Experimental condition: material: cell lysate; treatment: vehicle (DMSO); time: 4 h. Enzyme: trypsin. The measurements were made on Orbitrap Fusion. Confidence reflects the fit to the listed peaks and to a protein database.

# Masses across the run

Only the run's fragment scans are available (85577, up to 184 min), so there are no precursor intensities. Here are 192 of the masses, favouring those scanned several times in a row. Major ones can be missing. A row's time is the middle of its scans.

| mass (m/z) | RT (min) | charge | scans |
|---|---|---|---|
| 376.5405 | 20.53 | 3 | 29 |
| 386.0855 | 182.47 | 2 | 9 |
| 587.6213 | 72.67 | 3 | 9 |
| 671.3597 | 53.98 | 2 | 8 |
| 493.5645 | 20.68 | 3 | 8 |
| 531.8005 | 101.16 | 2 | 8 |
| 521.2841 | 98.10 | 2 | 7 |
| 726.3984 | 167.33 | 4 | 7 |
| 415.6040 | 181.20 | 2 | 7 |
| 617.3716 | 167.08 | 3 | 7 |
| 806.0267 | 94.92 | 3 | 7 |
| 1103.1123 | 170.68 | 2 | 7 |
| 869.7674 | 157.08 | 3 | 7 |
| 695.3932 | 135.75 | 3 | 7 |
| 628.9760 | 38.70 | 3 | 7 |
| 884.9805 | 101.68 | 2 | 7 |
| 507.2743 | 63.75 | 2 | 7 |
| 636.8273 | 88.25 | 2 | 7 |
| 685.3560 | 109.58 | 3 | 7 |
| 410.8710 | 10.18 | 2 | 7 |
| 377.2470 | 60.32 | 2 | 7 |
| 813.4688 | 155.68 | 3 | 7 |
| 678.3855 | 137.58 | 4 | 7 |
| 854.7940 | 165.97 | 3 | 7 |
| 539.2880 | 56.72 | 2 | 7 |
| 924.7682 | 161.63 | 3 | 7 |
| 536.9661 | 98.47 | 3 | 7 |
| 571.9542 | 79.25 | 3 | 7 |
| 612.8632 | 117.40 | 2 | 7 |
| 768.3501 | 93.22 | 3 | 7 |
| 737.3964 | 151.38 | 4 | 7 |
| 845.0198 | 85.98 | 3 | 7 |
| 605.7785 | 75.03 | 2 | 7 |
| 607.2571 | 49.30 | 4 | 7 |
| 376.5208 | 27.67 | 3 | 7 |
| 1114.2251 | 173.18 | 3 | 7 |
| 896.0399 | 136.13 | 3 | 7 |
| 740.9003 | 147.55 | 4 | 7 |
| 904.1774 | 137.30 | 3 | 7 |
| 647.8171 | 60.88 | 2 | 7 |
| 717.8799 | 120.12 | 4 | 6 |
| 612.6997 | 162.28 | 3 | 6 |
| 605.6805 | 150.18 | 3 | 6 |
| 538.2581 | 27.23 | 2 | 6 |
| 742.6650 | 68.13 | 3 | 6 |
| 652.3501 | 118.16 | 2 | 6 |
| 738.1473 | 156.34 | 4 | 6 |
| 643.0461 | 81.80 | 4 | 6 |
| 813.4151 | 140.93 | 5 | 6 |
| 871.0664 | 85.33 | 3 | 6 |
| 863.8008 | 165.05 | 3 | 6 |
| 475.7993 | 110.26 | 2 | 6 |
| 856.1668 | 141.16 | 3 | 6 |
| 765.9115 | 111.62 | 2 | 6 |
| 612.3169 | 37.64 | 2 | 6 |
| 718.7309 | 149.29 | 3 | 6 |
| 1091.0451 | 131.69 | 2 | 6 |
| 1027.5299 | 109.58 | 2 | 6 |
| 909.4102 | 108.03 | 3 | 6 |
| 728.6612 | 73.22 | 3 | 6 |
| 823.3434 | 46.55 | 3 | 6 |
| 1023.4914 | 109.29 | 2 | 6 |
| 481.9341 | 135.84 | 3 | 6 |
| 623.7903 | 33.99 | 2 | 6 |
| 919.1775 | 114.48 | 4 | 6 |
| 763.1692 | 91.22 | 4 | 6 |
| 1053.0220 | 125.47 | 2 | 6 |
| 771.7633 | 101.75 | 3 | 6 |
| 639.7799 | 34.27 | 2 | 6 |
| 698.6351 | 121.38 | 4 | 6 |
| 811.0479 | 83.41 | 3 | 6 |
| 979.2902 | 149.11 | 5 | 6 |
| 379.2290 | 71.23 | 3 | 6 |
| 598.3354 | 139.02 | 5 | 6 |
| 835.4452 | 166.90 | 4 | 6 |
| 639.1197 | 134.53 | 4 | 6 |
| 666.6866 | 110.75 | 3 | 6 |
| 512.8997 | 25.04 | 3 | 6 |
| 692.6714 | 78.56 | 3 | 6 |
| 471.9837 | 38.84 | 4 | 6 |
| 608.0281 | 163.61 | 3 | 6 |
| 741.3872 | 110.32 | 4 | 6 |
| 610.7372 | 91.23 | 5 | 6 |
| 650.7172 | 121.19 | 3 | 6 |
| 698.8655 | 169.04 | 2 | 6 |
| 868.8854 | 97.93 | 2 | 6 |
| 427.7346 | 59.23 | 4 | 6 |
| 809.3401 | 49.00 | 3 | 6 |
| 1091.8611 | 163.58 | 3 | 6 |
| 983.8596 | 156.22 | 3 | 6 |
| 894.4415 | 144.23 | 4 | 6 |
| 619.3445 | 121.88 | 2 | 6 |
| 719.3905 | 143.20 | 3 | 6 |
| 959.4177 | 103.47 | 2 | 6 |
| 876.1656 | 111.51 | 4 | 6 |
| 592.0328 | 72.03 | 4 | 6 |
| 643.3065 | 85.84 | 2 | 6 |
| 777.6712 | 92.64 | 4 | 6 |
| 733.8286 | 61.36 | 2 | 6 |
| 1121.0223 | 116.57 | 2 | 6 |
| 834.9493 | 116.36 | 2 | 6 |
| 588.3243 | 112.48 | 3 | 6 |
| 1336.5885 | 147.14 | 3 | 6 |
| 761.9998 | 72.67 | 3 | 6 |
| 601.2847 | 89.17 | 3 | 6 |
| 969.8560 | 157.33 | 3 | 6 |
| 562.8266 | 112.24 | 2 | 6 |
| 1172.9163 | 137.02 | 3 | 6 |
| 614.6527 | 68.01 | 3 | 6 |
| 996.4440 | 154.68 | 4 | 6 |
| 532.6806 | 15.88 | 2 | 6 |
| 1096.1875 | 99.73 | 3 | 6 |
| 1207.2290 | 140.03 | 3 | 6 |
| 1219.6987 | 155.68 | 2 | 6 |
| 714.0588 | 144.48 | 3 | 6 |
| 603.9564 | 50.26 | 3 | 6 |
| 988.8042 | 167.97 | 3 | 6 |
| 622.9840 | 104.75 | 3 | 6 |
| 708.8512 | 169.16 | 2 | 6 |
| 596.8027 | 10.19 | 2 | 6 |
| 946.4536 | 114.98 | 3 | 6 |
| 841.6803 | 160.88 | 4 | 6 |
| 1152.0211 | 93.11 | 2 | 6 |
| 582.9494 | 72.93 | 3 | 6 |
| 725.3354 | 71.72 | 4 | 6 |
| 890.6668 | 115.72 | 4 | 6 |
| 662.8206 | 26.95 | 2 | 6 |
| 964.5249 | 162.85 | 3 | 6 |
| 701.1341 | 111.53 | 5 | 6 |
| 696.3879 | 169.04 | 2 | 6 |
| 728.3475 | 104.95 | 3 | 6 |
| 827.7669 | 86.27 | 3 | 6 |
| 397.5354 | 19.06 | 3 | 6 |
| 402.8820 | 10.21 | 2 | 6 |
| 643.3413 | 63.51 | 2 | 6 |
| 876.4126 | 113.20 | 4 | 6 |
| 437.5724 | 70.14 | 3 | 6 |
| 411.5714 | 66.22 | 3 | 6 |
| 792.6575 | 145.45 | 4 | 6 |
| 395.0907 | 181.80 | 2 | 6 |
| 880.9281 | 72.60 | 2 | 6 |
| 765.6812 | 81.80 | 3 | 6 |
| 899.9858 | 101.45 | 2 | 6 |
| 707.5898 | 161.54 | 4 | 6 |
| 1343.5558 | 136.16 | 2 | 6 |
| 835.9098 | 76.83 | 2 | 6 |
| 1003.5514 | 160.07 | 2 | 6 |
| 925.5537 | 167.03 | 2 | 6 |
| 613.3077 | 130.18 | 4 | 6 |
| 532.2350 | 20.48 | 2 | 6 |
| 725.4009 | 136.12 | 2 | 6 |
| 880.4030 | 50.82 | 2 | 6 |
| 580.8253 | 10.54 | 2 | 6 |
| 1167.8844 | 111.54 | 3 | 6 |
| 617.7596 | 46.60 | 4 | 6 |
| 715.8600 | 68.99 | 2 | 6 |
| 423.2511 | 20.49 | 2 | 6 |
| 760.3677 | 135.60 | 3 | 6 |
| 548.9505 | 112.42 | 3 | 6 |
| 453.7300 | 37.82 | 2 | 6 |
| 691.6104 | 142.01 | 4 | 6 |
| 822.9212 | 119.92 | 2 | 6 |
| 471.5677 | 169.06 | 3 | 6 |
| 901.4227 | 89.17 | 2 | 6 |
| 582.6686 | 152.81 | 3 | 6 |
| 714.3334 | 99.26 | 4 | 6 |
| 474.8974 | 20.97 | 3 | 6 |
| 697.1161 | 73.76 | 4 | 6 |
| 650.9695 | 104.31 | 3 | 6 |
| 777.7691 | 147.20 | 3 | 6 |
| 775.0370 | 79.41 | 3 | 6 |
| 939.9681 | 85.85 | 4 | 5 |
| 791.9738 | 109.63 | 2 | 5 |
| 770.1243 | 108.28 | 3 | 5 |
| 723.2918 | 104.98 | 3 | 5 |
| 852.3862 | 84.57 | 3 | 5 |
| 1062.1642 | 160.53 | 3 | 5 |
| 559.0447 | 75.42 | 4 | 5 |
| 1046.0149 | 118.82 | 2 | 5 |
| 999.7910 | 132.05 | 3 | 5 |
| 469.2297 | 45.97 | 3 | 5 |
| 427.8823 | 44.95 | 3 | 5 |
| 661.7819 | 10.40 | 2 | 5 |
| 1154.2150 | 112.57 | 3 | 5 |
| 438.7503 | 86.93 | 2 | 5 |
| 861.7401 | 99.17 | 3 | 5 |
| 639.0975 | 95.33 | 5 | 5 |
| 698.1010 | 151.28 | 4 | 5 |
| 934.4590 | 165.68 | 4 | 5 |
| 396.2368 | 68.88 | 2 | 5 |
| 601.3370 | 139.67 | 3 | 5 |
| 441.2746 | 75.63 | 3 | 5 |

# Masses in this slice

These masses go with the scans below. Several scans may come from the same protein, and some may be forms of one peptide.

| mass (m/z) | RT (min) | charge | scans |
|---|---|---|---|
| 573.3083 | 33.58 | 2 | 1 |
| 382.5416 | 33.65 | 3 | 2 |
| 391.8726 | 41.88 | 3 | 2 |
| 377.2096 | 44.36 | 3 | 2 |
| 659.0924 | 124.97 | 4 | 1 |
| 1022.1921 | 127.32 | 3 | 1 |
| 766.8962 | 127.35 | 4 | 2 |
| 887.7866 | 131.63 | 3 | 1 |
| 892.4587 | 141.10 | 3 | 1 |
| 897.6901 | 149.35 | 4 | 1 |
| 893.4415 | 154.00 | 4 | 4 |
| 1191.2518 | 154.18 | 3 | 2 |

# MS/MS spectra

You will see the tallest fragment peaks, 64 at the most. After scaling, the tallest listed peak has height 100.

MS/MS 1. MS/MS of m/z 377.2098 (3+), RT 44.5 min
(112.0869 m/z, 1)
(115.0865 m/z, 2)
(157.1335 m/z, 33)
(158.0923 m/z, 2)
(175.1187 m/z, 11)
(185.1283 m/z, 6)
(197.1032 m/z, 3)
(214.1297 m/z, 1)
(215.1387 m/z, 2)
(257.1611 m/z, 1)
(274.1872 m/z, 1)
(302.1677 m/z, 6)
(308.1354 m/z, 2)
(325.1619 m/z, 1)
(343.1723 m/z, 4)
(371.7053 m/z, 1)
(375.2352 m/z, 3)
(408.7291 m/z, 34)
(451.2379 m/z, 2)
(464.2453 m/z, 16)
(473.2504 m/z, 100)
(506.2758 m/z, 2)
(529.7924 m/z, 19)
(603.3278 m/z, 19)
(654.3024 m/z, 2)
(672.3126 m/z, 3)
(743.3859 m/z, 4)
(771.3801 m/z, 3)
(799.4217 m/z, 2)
Assigned peaks: {"y1": 175.1187, "y2": 274.1872, "y3": 375.2352, "y4": 506.2758, "y5": 603.3278, "y5++": 302.1677, "y7++": 408.7291, "y8++": 473.2504, "y9++": 529.7924, "b2": 185.1283, "y1-NH3": 158.0923, "y2-NH3": 257.1611, "y6-NH3++": 371.7053, "y7-NH3": 799.4217, "y8-H2O++": 464.2453, "a2": 157.1335, "internal GR": 214.1297, "internal EGR-H2O": 325.1619, "internal EGR": 343.1723, "imm R-NH3": 112.0869}
Putative IDs: {"ALEGRPMTVR": 0.99}

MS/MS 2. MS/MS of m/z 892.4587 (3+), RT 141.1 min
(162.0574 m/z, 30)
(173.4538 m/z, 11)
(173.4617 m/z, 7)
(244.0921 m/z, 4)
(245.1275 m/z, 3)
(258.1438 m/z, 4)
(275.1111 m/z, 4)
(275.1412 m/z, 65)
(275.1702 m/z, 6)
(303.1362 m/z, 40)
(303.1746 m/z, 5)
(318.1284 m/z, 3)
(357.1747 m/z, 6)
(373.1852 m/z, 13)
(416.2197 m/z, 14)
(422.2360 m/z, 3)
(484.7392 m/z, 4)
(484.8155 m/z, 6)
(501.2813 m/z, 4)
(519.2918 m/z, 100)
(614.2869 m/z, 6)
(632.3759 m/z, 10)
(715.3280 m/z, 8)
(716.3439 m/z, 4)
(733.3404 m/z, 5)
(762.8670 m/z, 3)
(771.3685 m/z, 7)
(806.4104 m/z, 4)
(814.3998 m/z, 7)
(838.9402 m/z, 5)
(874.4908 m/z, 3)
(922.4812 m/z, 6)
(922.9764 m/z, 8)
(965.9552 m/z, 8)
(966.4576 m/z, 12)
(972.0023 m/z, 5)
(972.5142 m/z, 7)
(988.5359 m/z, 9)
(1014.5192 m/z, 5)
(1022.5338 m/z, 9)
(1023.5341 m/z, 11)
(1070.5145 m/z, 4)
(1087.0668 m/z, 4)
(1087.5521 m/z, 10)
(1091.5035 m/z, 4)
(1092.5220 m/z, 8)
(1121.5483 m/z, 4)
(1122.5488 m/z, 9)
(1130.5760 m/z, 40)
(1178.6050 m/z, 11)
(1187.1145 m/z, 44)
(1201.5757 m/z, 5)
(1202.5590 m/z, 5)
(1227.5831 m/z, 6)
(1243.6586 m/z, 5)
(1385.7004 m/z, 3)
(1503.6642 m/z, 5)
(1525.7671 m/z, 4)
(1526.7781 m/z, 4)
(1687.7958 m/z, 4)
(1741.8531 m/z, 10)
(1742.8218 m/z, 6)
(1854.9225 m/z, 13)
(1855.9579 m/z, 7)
Assigned peaks: {"y2": 275.1702, "y3": 422.2360, "y4": 519.2918, "y5": 632.3759, "y7": 874.4908, "y8": 988.5359, "y15++": 922.4812, "y16++": 972.0023, "y17++": 1022.5338, "y18++": 1087.0668, "y19++": 1130.5760, "y20++": 1187.1145, "y21++": 1243.6586, "b2": 303.1362, "b3": 416.2197, "b6": 733.3404, "b14": 1687.7958, "b16++": 965.9552, "y2-NH3": 258.1438, "y4-H2O": 501.2813, "y20-NH3++": 1178.6050, "b5-H2O": 614.2869, "b6-H2O": 715.3280, "b7-H2O": 814.3998, "b10-H2O": 1227.5831, "b18-NH3++": 1070.5145, "a1": 162.0574, "a2": 275.1412, "internal NE": 244.0921, "internal PF": 245.1275, "internal SET": 318.1284, "internal VEQ": 357.1747, "internal PFQ": 373.1852, "y15++ isotope": 922.9764, "b16++ isotope": 966.4576}
Putative IDs: {"[Acetyl]-M[Oxidation]ILSETVEQREEALNELIPFQK": 0.90}

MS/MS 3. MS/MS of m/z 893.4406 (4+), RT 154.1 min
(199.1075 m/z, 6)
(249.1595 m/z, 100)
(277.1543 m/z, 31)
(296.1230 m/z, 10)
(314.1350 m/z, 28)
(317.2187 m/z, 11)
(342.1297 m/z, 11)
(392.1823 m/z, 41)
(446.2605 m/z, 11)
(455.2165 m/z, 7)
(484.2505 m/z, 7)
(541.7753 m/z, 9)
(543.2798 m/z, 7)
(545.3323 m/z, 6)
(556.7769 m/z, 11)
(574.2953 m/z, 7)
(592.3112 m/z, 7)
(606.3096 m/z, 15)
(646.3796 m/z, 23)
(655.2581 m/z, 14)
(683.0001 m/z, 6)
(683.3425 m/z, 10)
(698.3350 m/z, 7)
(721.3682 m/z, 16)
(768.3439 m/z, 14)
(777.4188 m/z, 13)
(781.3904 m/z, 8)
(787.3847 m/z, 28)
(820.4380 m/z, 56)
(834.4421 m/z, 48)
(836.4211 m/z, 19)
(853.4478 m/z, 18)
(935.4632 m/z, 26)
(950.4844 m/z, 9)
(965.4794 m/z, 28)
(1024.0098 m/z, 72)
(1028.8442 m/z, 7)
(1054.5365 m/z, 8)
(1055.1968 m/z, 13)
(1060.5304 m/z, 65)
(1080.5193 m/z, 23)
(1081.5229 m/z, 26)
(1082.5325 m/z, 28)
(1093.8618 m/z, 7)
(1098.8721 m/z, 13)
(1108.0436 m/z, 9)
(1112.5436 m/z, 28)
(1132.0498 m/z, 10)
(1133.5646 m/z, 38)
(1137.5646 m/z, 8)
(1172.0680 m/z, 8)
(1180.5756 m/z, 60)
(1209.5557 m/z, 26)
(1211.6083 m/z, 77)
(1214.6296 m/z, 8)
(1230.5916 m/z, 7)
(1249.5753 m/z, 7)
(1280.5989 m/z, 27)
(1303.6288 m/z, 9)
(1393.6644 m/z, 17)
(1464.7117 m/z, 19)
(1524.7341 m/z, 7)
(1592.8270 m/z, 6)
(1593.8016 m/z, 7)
Assigned peaks: {"y3": 317.2187, "y4": 446.2605, "y5": 545.3323, "y6": 646.3796, "y7": 777.4188, "y8": 834.4421, "y10": 1080.5193, "y11": 1209.5557, "y12": 1280.5989, "y13": 1393.6644, "y14": 1464.7117, "y15": 1592.8270, "y16++": 853.4478, "y19++": 1024.0098, "y19+++": 683.0001, "y20++": 1081.5229, "y21++": 1132.0498, "y22++": 1180.5756, "y22+++": 787.3847, "y29+++": 1060.5304, "y30+++": 1098.8721, "b2": 277.1543, "b3": 392.1823, "b7": 836.4211, "b8": 965.4794, "b9": 1112.5436, "b9++": 556.7769, "b10": 1211.6083, "b10++": 606.3096, "b13": 1524.7341, "b23++": 1303.6288, "y22-NH3++": 1172.0680, "b20-NH3++": 1137.5646, "a2": 249.1595, "internal PT": 199.1075, "internal PTD-H2O": 296.1230, "internal PTD": 314.1350, "internal DPE": 342.1297, "internal PEDI": 455.2165, "internal PPLHE": 574.2953, "internal PTDPED": 655.2581, "internal PPLHEF": 721.3682}
Putative IDs: {"YLDPPLHEFVPTDPEDIKALAEDMGMTVEAVK": 0.99}

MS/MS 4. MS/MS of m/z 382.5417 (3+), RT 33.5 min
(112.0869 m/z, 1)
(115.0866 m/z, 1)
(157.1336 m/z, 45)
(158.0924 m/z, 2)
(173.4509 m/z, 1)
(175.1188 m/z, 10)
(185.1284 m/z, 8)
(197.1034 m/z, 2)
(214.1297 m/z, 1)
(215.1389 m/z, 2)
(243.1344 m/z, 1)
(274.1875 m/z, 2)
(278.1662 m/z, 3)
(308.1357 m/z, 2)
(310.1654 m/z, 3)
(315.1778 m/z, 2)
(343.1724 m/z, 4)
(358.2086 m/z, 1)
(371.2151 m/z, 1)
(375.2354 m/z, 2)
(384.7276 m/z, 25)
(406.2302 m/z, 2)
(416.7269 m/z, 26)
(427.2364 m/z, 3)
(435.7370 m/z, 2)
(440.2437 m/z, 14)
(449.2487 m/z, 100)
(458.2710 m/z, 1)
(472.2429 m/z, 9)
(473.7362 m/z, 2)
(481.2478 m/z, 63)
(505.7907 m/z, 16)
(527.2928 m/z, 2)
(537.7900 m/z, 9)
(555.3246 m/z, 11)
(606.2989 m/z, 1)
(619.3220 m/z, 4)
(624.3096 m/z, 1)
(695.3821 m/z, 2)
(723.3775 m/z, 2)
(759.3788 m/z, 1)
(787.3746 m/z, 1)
Compared with scan 1, this peptide measures about 16.00 Da heavier. Recurring here: that scan's b2, y1, y2 and y3. Shifted by that mass, divided by the ion's charge: scan 1's y5 to 619.3220, y5++ to 310.1654, y7++ to 416.7269, y8++ to 481.2478, y9++ to 537.7900.
Assigned peaks: {"y1": 175.1188, "y2": 274.1875, "y3": 375.2354, "y5": 619.3220, "y5++": 310.1654, "y7++": 416.7269, "y8++": 481.2478, "y9++": 537.7900, "b2": 185.1284, "b5": 527.2928, "y1-NH3": 158.0924, "y3-NH3": 358.2086, "y4-CH4SO": 458.2710, "y5-CH4SO": 555.3246, "y5-CH4SO++": 278.1662, "y7-CH4SO++": 384.7276, "y8-CH4SO++": 449.2487, "y8-H2O++": 472.2429, "y9-CH4SO++": 505.7907, "a2": 157.1336, "internal GR": 214.1297, "internal LE-CO": 215.1389, "internal LE": 243.1344, "internal EGR": 343.1724, "imm R-NH3": 112.0869}
Putative IDs: {"ALEGRPM[Oxidation]TVR": 0.99}

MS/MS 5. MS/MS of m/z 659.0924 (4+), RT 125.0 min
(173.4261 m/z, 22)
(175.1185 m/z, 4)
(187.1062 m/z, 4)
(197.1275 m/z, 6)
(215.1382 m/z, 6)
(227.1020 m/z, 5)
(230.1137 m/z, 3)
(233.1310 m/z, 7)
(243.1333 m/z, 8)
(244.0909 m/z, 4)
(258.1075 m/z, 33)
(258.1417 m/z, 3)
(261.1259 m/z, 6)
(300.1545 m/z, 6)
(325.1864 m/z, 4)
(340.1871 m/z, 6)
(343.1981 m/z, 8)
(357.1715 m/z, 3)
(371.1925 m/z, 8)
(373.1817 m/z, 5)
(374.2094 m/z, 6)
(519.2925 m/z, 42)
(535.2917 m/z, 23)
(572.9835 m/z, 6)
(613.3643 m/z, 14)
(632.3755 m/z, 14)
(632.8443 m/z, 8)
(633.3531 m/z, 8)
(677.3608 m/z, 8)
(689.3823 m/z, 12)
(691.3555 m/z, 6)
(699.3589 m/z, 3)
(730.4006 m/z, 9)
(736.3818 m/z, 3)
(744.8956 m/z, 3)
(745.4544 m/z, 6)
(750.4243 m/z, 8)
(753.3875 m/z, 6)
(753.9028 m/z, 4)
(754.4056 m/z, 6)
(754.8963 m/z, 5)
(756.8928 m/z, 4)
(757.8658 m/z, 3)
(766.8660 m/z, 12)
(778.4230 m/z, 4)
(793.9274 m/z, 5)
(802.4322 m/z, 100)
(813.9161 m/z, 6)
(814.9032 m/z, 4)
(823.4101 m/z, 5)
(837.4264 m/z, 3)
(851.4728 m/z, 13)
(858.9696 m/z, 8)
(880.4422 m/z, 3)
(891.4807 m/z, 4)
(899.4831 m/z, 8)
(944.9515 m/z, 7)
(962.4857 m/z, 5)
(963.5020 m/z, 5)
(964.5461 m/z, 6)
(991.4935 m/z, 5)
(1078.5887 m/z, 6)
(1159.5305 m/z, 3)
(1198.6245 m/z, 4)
Against scan 2, this peptide measures about 42.01 Da lighter. Recurring here: scan 2's y4 and y5. Shifted by that mass, divided by the ion's charge: scan 2's b2 to 261.1259, b3 to 374.2094, b16++ to 944.9515.
Assigned peaks: {"y4": 519.2925, "y5": 632.3755, "y6": 745.4544, "y13++": 793.9274, "b2": 261.1259, "b3": 374.2094, "b13++": 766.8660, "b14++": 823.4101, "b16++": 944.9515, "y2-NH3": 258.1417, "y16-NH3++": 963.5020, "b2-CH4SO": 197.1275, "b13-H2O++": 757.8658, "b14-NH3++": 814.9032, "a2": 233.1310}
Putative IDs: {"M[Oxidation]ILSETVEQREEALNELIPFQK": 0.90}

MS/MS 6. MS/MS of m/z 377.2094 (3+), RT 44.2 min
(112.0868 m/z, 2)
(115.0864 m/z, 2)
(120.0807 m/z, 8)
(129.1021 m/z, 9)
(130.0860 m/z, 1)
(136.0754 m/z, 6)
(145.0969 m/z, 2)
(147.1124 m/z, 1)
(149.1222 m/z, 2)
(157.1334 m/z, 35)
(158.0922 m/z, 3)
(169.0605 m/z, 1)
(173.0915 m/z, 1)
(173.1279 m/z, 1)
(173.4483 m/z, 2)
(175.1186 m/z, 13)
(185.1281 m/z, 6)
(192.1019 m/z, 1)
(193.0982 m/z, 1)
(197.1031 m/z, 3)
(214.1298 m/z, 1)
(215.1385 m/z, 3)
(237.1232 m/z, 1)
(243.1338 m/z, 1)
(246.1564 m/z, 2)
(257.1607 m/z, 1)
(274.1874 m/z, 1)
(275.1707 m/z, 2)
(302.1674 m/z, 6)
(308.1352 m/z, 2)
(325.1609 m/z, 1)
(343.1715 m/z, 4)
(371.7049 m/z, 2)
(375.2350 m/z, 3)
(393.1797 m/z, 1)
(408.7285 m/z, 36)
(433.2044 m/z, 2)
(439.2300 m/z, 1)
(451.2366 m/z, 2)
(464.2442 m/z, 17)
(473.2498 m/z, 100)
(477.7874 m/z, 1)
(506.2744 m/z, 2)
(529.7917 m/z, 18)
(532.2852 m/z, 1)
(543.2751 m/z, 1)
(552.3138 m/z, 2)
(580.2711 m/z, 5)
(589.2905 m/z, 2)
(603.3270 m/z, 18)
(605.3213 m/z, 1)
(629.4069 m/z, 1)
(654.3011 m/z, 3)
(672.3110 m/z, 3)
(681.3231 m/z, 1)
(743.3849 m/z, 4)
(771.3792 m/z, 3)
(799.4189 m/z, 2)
The same precursor as scan 1 and at about the same time. The peaks in common include scan 1's y2, y3, y4, y5, y5++, y7++, y8++ and y9++.
Assigned peaks: {"y1": 175.1186, "y2": 274.1874, "y3": 375.2350, "y4": 506.2744, "y5": 603.3270, "y5++": 302.1674, "y7++": 408.7285, "y8++": 473.2498, "y9++": 529.7917, "b2": 185.1281, "y1-NH3": 158.0922, "y2-NH3": 257.1607, "y6-NH3++": 371.7049, "y7-NH3": 799.4189, "y8-H2O++": 464.2442, "a2": 157.1334, "internal GR": 214.1298, "internal LE-CO": 215.1385, "internal LE": 243.1338, "internal EGR-H2O": 325.1609, "internal EGR": 343.1715, "imm R-NH3": 112.0868}
Putative IDs: {"ALEGRPMTVR": 0.99}

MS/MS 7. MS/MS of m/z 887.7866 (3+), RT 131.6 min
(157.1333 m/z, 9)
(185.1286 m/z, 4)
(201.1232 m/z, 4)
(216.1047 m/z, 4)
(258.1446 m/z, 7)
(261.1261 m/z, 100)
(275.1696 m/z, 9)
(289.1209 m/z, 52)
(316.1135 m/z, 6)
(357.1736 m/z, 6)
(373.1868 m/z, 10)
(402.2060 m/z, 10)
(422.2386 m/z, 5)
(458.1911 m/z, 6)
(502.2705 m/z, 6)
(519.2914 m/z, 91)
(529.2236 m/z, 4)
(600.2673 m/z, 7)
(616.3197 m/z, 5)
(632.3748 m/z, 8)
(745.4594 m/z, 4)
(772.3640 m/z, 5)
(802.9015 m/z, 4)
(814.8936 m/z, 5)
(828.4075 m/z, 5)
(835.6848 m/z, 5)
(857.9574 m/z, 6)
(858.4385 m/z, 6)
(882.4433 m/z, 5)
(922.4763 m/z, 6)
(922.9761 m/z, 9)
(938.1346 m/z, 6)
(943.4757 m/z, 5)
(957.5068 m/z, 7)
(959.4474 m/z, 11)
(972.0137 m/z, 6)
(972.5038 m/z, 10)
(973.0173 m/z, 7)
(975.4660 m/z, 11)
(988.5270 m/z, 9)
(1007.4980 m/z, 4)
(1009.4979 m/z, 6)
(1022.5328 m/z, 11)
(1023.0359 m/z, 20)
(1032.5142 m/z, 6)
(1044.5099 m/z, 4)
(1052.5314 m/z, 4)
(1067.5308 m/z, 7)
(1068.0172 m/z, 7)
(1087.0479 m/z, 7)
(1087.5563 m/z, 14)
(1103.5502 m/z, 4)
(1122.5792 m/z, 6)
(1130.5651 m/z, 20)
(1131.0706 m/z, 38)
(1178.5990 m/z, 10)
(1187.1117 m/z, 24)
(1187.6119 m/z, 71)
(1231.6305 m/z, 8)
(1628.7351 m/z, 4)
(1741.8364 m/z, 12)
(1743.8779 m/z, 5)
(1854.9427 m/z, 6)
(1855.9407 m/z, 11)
Compared with scan 5, the neutral mass is about 28.00 Da heavier. Shared peaks include that scan's y4, y5 and y6. Moved by the same mass: scan 5's b2 to 289.1209, b3 to 402.2060.
Assigned peaks: {"y2": 275.1696, "y3": 422.2386, "y4": 519.2914, "y5": 632.3748, "y6": 745.4594, "y14++": 857.9574, "y15++": 922.4763, "y16++": 972.0137, "y17++": 1022.5328, "y18++": 1087.0479, "y19++": 1130.5651, "y20++": 1187.1117, "b2": 289.1209, "b3": 402.2060, "y2-NH3": 258.1446, "y4-NH3": 502.2705, "y20-NH3++": 1178.5990, "b5-H2O": 600.2673, "b14-H2O++": 828.4075, "a2": 261.1261, "internal AL-CO": 157.1333, "internal AL": 185.1286, "internal LS": 201.1232, "internal VEQ": 357.1736, "internal PFQ": 373.1868, "y15++ isotope": 922.9761, "y17++ isotope": 1023.0359, "y18++ isotope": 1087.5563, "y19++ isotope": 1131.0706}
Putative IDs: {"[Formyl]-M[Oxidation]ILSETVEQREEALNELIPFQK": 0.85}

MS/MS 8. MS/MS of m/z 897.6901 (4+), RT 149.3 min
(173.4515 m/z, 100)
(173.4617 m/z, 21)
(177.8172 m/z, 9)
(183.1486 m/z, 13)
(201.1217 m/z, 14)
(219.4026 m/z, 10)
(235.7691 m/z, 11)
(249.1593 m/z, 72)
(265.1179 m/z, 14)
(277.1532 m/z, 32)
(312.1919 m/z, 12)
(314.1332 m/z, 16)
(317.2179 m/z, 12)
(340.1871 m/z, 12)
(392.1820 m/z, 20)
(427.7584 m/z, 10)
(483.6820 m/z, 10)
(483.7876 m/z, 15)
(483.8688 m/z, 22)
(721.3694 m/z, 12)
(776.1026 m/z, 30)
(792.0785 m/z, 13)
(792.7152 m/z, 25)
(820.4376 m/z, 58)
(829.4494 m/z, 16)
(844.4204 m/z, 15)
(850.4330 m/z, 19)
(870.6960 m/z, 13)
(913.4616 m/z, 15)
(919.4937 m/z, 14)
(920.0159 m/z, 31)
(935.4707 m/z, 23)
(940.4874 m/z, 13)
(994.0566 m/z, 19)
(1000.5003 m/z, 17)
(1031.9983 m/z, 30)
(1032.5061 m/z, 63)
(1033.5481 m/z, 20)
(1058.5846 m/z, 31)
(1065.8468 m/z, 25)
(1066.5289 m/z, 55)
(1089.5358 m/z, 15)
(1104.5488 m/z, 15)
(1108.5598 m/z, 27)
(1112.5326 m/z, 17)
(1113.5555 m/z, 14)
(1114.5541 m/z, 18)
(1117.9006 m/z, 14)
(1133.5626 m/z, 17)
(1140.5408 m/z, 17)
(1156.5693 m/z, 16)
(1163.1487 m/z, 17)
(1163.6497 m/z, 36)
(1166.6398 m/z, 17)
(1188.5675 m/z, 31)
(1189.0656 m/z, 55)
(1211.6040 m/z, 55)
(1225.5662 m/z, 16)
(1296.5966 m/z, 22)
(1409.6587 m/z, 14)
Assigned peaks: {"y3": 317.2179, "y8": 850.4330, "y12": 1296.5966, "y13": 1409.6587, "y19++": 1031.9983, "y22++": 1188.5675, "y22+++": 792.7152, "y29+++": 1065.8468, "b2": 277.1532, "b3": 392.1820, "b9": 1112.5326, "b10": 1211.6040, "b19++": 1089.5358, "y10-CH4SO": 1032.5061, "y22-CH4SO++": 1156.5693, "a2": 249.1593, "internal PTD": 314.1332, "internal PPLHEF": 721.3694, "y22++ isotope": 1189.0656}
Putative IDs: {"YLDPPLHEFVPTDPEDIKALAEDMGM[Oxidation]TVEAVK as its M+1 isotope": 0.85}

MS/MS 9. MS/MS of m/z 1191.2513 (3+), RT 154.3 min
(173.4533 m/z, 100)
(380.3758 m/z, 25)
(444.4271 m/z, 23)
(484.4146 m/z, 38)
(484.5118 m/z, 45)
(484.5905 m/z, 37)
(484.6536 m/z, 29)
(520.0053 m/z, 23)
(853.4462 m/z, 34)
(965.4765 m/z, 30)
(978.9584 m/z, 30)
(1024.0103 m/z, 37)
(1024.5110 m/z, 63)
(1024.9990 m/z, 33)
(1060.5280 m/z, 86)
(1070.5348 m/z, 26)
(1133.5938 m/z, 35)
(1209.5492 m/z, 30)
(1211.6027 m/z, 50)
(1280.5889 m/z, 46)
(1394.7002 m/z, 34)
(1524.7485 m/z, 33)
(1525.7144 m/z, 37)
Assigned peaks: {"y11": 1209.5492, "y12": 1280.5889, "y16++": 853.4462, "y19++": 1024.0103, "y29+++": 1060.5280, "b8": 965.4765, "b10": 1211.6027, "b13": 1524.7485, "y19++ isotope": 1024.5110}
Putative IDs: {"YLDPPLHEFVPTDPEDIKALAEDMGMTVEAVK as its M+1 isotope": 0.60}

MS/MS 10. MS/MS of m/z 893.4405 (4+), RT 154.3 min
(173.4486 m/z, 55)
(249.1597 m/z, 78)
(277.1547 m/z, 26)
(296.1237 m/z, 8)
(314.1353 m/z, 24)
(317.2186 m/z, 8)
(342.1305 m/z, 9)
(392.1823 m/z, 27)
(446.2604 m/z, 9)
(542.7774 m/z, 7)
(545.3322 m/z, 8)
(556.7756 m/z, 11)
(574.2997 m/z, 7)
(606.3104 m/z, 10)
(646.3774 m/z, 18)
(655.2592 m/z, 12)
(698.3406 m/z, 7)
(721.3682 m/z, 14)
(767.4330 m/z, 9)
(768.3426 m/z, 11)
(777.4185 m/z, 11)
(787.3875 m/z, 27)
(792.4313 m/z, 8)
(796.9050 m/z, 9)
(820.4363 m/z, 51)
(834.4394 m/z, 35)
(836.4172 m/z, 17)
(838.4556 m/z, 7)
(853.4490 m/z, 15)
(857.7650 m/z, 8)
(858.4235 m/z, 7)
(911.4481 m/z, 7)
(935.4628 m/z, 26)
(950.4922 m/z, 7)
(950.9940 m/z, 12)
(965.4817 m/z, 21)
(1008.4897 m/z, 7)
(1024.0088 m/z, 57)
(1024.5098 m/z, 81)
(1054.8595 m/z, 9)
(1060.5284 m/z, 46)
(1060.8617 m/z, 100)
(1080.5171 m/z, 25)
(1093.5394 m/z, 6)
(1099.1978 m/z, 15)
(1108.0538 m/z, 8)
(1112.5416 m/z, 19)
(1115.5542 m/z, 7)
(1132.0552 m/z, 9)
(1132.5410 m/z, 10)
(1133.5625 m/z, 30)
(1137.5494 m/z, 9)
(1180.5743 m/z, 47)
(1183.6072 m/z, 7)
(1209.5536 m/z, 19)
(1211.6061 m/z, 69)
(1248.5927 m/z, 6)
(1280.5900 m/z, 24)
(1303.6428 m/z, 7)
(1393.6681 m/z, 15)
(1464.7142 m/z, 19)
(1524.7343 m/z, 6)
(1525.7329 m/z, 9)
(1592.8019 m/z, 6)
Same precursor as scan 3 and at about the same time. The peaks in common include that scan's y14, y15, y16++, y19++, y21++, y22++, y22+++ and y29+++.
Assigned peaks: {"y3": 317.2186, "y4": 446.2604, "y5": 545.3322, "y6": 646.3774, "y7": 777.4185, "y8": 834.4394, "y10": 1080.5171, "y11": 1209.5536, "y12": 1280.5900, "y13": 1393.6681, "y14": 1464.7142, "y15": 1592.8019, "y15++": 796.9050, "y16++": 853.4490, "y19++": 1024.0088, "y21++": 1132.0552, "y22++": 1180.5743, "y22+++": 787.3875, "y29+++": 1060.5284, "b2": 277.1547, "b3": 392.1823, "b8": 965.4817, "b9": 1112.5416, "b9++": 556.7756, "b10": 1211.6061, "b10++": 606.3104, "b13": 1524.7343, "b23++": 1303.6428, "a2": 249.1597, "internal PTD-H2O": 296.1237, "internal PTD": 314.1353, "internal DPE": 342.1305, "internal PPLHE": 574.2997, "internal PTDPED": 655.2592, "internal PPLHEF": 721.3682, "y19++ isotope": 1024.5098, "y29+++ isotope": 1060.8617, "b13 isotope": 1525.7329}
Putative IDs: {"YLDPPLHEFVPTDPEDIKALAEDMGMTVEAVK": 0.99}

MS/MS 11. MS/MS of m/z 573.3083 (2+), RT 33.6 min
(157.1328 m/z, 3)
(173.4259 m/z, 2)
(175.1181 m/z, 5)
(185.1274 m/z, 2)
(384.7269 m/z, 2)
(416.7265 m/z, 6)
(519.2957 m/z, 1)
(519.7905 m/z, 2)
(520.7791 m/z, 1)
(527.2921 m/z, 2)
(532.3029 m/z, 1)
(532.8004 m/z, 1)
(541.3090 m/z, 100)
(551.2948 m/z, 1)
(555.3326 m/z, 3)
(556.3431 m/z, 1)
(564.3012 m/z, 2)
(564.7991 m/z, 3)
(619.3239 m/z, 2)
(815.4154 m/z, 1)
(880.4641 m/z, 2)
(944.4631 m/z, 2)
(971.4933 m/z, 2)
The same neutral mass as scan 4, at another charge and at about the same time. The peaks in common include scan 4's b2, b5, y1, y5 and y7++.
Assigned peaks: {"y1": 175.1181, "y5": 619.3239, "y7++": 416.7265, "b2": 185.1274, "b5": 527.2921, "b9": 971.4933, "y7-NH3": 815.4154, "y7-CH4SO++": 384.7269, "y8-NH3": 944.4631, "a2": 157.1328, "prec-CH4SO++": 541.3090, "prec-H2O++": 564.3012, "prec-NH3++": 564.7991}
Putative IDs: {"ALEGRPM[Oxidation]TVR": 0.90}

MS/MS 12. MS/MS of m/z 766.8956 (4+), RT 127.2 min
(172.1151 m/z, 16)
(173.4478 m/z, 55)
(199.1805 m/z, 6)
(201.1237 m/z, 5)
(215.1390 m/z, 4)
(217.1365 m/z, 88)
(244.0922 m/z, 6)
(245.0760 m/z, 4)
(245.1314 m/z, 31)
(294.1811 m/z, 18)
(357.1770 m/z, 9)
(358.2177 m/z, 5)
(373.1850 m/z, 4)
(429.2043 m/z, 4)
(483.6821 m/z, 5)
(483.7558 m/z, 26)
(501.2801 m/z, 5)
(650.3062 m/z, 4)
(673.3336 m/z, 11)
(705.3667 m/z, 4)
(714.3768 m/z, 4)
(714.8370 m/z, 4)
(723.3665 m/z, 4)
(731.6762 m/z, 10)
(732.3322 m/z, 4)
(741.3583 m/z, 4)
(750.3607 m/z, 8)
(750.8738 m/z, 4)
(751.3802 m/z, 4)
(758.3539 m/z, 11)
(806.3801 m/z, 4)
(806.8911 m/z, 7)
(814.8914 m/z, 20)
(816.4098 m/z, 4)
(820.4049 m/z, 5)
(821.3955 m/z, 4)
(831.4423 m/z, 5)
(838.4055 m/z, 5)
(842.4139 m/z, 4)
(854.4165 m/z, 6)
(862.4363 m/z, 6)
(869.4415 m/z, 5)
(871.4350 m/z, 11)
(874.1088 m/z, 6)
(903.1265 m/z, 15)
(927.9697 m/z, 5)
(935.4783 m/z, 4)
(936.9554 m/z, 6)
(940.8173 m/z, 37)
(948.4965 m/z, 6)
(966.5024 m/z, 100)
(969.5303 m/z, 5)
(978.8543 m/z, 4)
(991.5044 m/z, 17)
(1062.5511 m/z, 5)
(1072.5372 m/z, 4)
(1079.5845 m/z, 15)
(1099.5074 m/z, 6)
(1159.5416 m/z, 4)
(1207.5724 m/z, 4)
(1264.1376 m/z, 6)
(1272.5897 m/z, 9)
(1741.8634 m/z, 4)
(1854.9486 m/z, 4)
Assigned peaks: {"y2": 294.1811, "y7": 869.4415, "y8": 966.5024, "y8++": 483.7558, "y9": 1079.5845, "y22+++": 874.1088, "y23+++": 903.1265, "y24+++": 940.8173, "b2": 245.1314, "b3": 358.2177, "b16++": 936.9554, "y8-H2O": 948.4965, "y9-NH3": 1062.5511, "b11-NH3++": 650.3062, "b12-NH3++": 714.8370, "b13-NH3++": 750.3607, "b14-NH3++": 806.8911, "a2": 217.1365, "internal LS": 201.1237, "internal NE": 244.0922, "internal VEQ": 357.1770, "internal PFQ": 373.1850, "internal PFQK": 501.2801, "internal PFQKGD": 673.3336}
Putative IDs: {"MILSETVEQREEALNELIPFQKGDFK": 0.90}

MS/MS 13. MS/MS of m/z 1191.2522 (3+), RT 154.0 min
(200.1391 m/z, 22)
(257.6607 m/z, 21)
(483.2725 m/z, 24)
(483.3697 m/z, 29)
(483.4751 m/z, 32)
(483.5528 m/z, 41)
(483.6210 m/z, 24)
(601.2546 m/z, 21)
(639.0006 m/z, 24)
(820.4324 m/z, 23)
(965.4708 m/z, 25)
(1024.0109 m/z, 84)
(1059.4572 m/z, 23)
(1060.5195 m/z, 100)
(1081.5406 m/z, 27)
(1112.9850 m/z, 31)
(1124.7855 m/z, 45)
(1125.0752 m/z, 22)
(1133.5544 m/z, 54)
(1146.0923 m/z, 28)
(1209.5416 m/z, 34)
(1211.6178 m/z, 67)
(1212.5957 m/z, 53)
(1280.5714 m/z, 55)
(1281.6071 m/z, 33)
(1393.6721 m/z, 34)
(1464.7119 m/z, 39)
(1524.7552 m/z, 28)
Assigned peaks: {"y11": 1209.5416, "y12": 1280.5714, "y13": 1393.6721, "y14": 1464.7119, "y19++": 1024.0109, "y20++": 1081.5406, "b8": 965.4708, "b10": 1211.6178, "b13": 1524.7552, "b20++": 1146.0923, "internal KA": 200.1391}
Putative IDs: {"YLDPPLHEFVPTDPEDIKALAEDMGMTVEAVK as its M+1 isotope": 0.90}

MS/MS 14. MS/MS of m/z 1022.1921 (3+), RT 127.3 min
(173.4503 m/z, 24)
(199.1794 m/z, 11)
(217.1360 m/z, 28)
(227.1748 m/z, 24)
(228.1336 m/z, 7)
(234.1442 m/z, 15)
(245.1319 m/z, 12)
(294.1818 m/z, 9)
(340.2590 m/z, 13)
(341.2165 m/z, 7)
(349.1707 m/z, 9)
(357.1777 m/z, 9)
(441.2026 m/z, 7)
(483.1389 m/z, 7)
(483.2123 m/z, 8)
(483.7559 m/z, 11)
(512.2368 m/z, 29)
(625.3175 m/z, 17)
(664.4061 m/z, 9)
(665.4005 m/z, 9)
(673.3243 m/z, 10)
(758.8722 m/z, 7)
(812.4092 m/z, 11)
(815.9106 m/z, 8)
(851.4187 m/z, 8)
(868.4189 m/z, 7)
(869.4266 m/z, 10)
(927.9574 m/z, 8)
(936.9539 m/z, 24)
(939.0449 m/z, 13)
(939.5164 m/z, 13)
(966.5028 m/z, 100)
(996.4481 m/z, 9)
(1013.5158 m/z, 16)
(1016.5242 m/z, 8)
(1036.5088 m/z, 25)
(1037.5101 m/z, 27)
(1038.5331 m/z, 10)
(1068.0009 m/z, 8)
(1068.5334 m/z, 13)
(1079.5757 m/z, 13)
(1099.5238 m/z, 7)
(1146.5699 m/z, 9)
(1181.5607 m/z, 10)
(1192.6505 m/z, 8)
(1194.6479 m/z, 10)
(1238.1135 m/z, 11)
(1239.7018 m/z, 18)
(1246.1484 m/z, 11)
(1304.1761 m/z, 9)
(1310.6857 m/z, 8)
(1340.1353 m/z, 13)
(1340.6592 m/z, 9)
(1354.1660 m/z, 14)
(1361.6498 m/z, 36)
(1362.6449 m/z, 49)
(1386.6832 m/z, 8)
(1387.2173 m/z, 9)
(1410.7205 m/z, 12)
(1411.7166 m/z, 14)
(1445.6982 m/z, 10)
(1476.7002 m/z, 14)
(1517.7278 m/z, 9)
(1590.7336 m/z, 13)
The same neutral mass as scan 12, at another charge and at about the same time. Recurring here: that scan's b2, b16++, y2, y8, y8++ and y9.
Assigned peaks: {"y2": 294.1818, "y8": 966.5028, "y8++": 483.7559, "y9": 1079.5757, "y21++": 1246.1484, "y22++": 1310.6857, "y23++": 1354.1660, "y24++": 1410.7205, "b2": 245.1319, "b12": 1445.6982, "b13++": 758.8722, "b16++": 936.9539, "b16-H2O++": 927.9574, "a2": 217.1360, "prec-NH3+++": 1016.5242, "internal VEQ": 357.1777}
Putative IDs: {"MILSETVEQREEALNELIPFQKGDFK": 0.90}

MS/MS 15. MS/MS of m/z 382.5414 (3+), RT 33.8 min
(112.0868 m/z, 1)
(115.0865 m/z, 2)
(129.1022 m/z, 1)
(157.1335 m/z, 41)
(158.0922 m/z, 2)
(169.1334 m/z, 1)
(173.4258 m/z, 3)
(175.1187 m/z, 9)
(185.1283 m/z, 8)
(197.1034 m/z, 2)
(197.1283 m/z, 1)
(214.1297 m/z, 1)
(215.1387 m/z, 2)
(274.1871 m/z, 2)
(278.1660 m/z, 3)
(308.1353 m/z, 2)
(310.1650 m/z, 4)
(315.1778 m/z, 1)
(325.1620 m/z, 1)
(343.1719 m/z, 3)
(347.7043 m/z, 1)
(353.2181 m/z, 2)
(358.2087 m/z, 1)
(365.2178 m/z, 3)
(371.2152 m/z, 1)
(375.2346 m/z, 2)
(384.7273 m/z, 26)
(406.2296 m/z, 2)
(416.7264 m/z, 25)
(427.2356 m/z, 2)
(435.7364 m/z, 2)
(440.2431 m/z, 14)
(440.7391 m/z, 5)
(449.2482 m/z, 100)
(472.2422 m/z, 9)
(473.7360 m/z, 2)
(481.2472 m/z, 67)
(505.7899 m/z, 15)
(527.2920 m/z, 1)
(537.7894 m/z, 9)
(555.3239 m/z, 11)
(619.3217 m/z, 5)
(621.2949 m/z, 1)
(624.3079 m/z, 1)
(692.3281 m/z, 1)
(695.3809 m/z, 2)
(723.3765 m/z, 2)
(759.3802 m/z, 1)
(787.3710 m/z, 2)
Same neutral mass as scan 11, at another charge and at about the same time. The peaks in common include scan 11's b2, b5, y1, y5 and y7++.
Assigned peaks: {"y1": 175.1187, "y2": 274.1871, "y3": 375.2346, "y5": 619.3217, "y5++": 310.1650, "y7++": 416.7264, "y8++": 481.2472, "y9++": 537.7894, "b2": 185.1283, "b5": 527.2920, "y1-NH3": 158.0922, "y3-NH3": 358.2087, "y5-CH4SO": 555.3239, "y5-CH4SO++": 278.1660, "y7-CH4SO++": 384.7273, "y8-CH4SO++": 449.2482, "y8-H2O++": 472.2422, "y9-CH4SO++": 505.7899, "a2": 157.1335, "internal GR": 214.1297, "internal EGR-H2O": 325.1620, "internal EGR": 343.1719, "imm R-NH3": 112.0868}
Putative IDs: {"ALEGRPM[Oxidation]TVR": 0.99}

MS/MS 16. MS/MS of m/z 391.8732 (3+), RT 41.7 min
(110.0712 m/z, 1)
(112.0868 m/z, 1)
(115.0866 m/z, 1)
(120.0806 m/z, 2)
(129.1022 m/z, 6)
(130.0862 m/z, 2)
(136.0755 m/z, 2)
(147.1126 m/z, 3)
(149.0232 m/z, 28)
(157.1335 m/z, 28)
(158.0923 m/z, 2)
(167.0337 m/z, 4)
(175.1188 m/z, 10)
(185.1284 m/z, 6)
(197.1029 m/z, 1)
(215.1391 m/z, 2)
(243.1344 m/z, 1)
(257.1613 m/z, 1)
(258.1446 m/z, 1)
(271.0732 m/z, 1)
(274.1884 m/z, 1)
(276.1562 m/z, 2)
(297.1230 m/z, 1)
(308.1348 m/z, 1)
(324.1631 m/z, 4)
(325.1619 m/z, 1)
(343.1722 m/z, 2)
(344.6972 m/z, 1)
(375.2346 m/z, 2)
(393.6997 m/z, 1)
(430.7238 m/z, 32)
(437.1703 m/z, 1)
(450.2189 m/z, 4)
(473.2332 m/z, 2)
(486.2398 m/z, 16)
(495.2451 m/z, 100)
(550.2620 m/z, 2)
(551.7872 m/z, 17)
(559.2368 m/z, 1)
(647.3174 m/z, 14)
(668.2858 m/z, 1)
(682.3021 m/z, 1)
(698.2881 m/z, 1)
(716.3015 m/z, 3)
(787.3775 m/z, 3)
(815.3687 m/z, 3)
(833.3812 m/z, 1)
Against scan 4, the neutral mass is about 27.99 Da heavier. The peaks in common include that scan's b2, y1 and y2. Shifted by that mass, divided by the ion's charge: that scan's y5 to 647.3174, y5++ to 324.1631, y7++ to 430.7238, y8++ to 495.2451, y9++ to 551.7872.
Assigned peaks: {"y1": 175.1188, "y2": 274.1884, "y4": 550.2620, "y5": 647.3174, "y5++": 324.1631, "y7++": 430.7238, "y8++": 495.2451, "y9++": 551.7872, "b2": 185.1284, "y1-NH3": 158.0923, "y2-NH3": 257.1613, "y6-NH3++": 393.6997, "y8-H2O++": 486.2398, "a2": 157.1335, "internal LE-CO": 215.1391, "internal LE": 243.1344, "internal EGR-H2O": 325.1619, "internal EGR": 343.1722, "imm R-NH3": 112.0868}
Putative IDs: {"ALEGRPM[Oxidation]T[Formyl]VR": 0.85}

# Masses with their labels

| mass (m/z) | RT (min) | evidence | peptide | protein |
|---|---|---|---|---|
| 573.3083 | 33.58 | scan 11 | ALEGRPM[Oxidation]TVR | ppdK |
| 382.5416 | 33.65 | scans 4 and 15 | ALEGRPM[Oxidation]TVR | ppdK |
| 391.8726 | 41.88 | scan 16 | ALEGRPM[Oxidation]T[Formyl]VR | ppdK |
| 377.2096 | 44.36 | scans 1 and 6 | ALEGRPMTVR | ppdK |
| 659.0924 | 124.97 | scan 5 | M[Oxidation]ILSETVEQREEALNELIPFQK | ppdK |
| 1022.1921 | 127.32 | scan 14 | MILSETVEQREEALNELIPFQKGDFK | ppdK |
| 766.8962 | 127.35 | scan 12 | MILSETVEQREEALNELIPFQKGDFK | ppdK |
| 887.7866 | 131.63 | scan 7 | [Formyl]-M[Oxidation]ILSETVEQREEALNELIPFQK | ppdK |
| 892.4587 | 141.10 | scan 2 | [Acetyl]-M[Oxidation]ILSETVEQREEALNELIPFQK | ppdK |
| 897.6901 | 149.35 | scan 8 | YLDPPLHEFVPTDPEDIKALAEDMGM[Oxidation]TVEAVK as its M+1 isotope | ppdK |
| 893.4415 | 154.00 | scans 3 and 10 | YLDPPLHEFVPTDPEDIKALAEDMGMTVEAVK | ppdK |
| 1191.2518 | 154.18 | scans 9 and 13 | YLDPPLHEFVPTDPEDIKALAEDMGMTVEAVK as its M+1 isotope | ppdK |

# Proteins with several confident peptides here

- Scans 1, 2, 3, 4, 5, 6, 7, 8, 10, 11, 12, 13, 14, 15 and 16: 4 peptides of Pyruvate, phosphate dikinase (ppdK, A0A3E2VQK9, Enterocloster citroniae). These scans cover residues 580-605 and 610-651 of its 876 residues. Scan 9 may belong here too.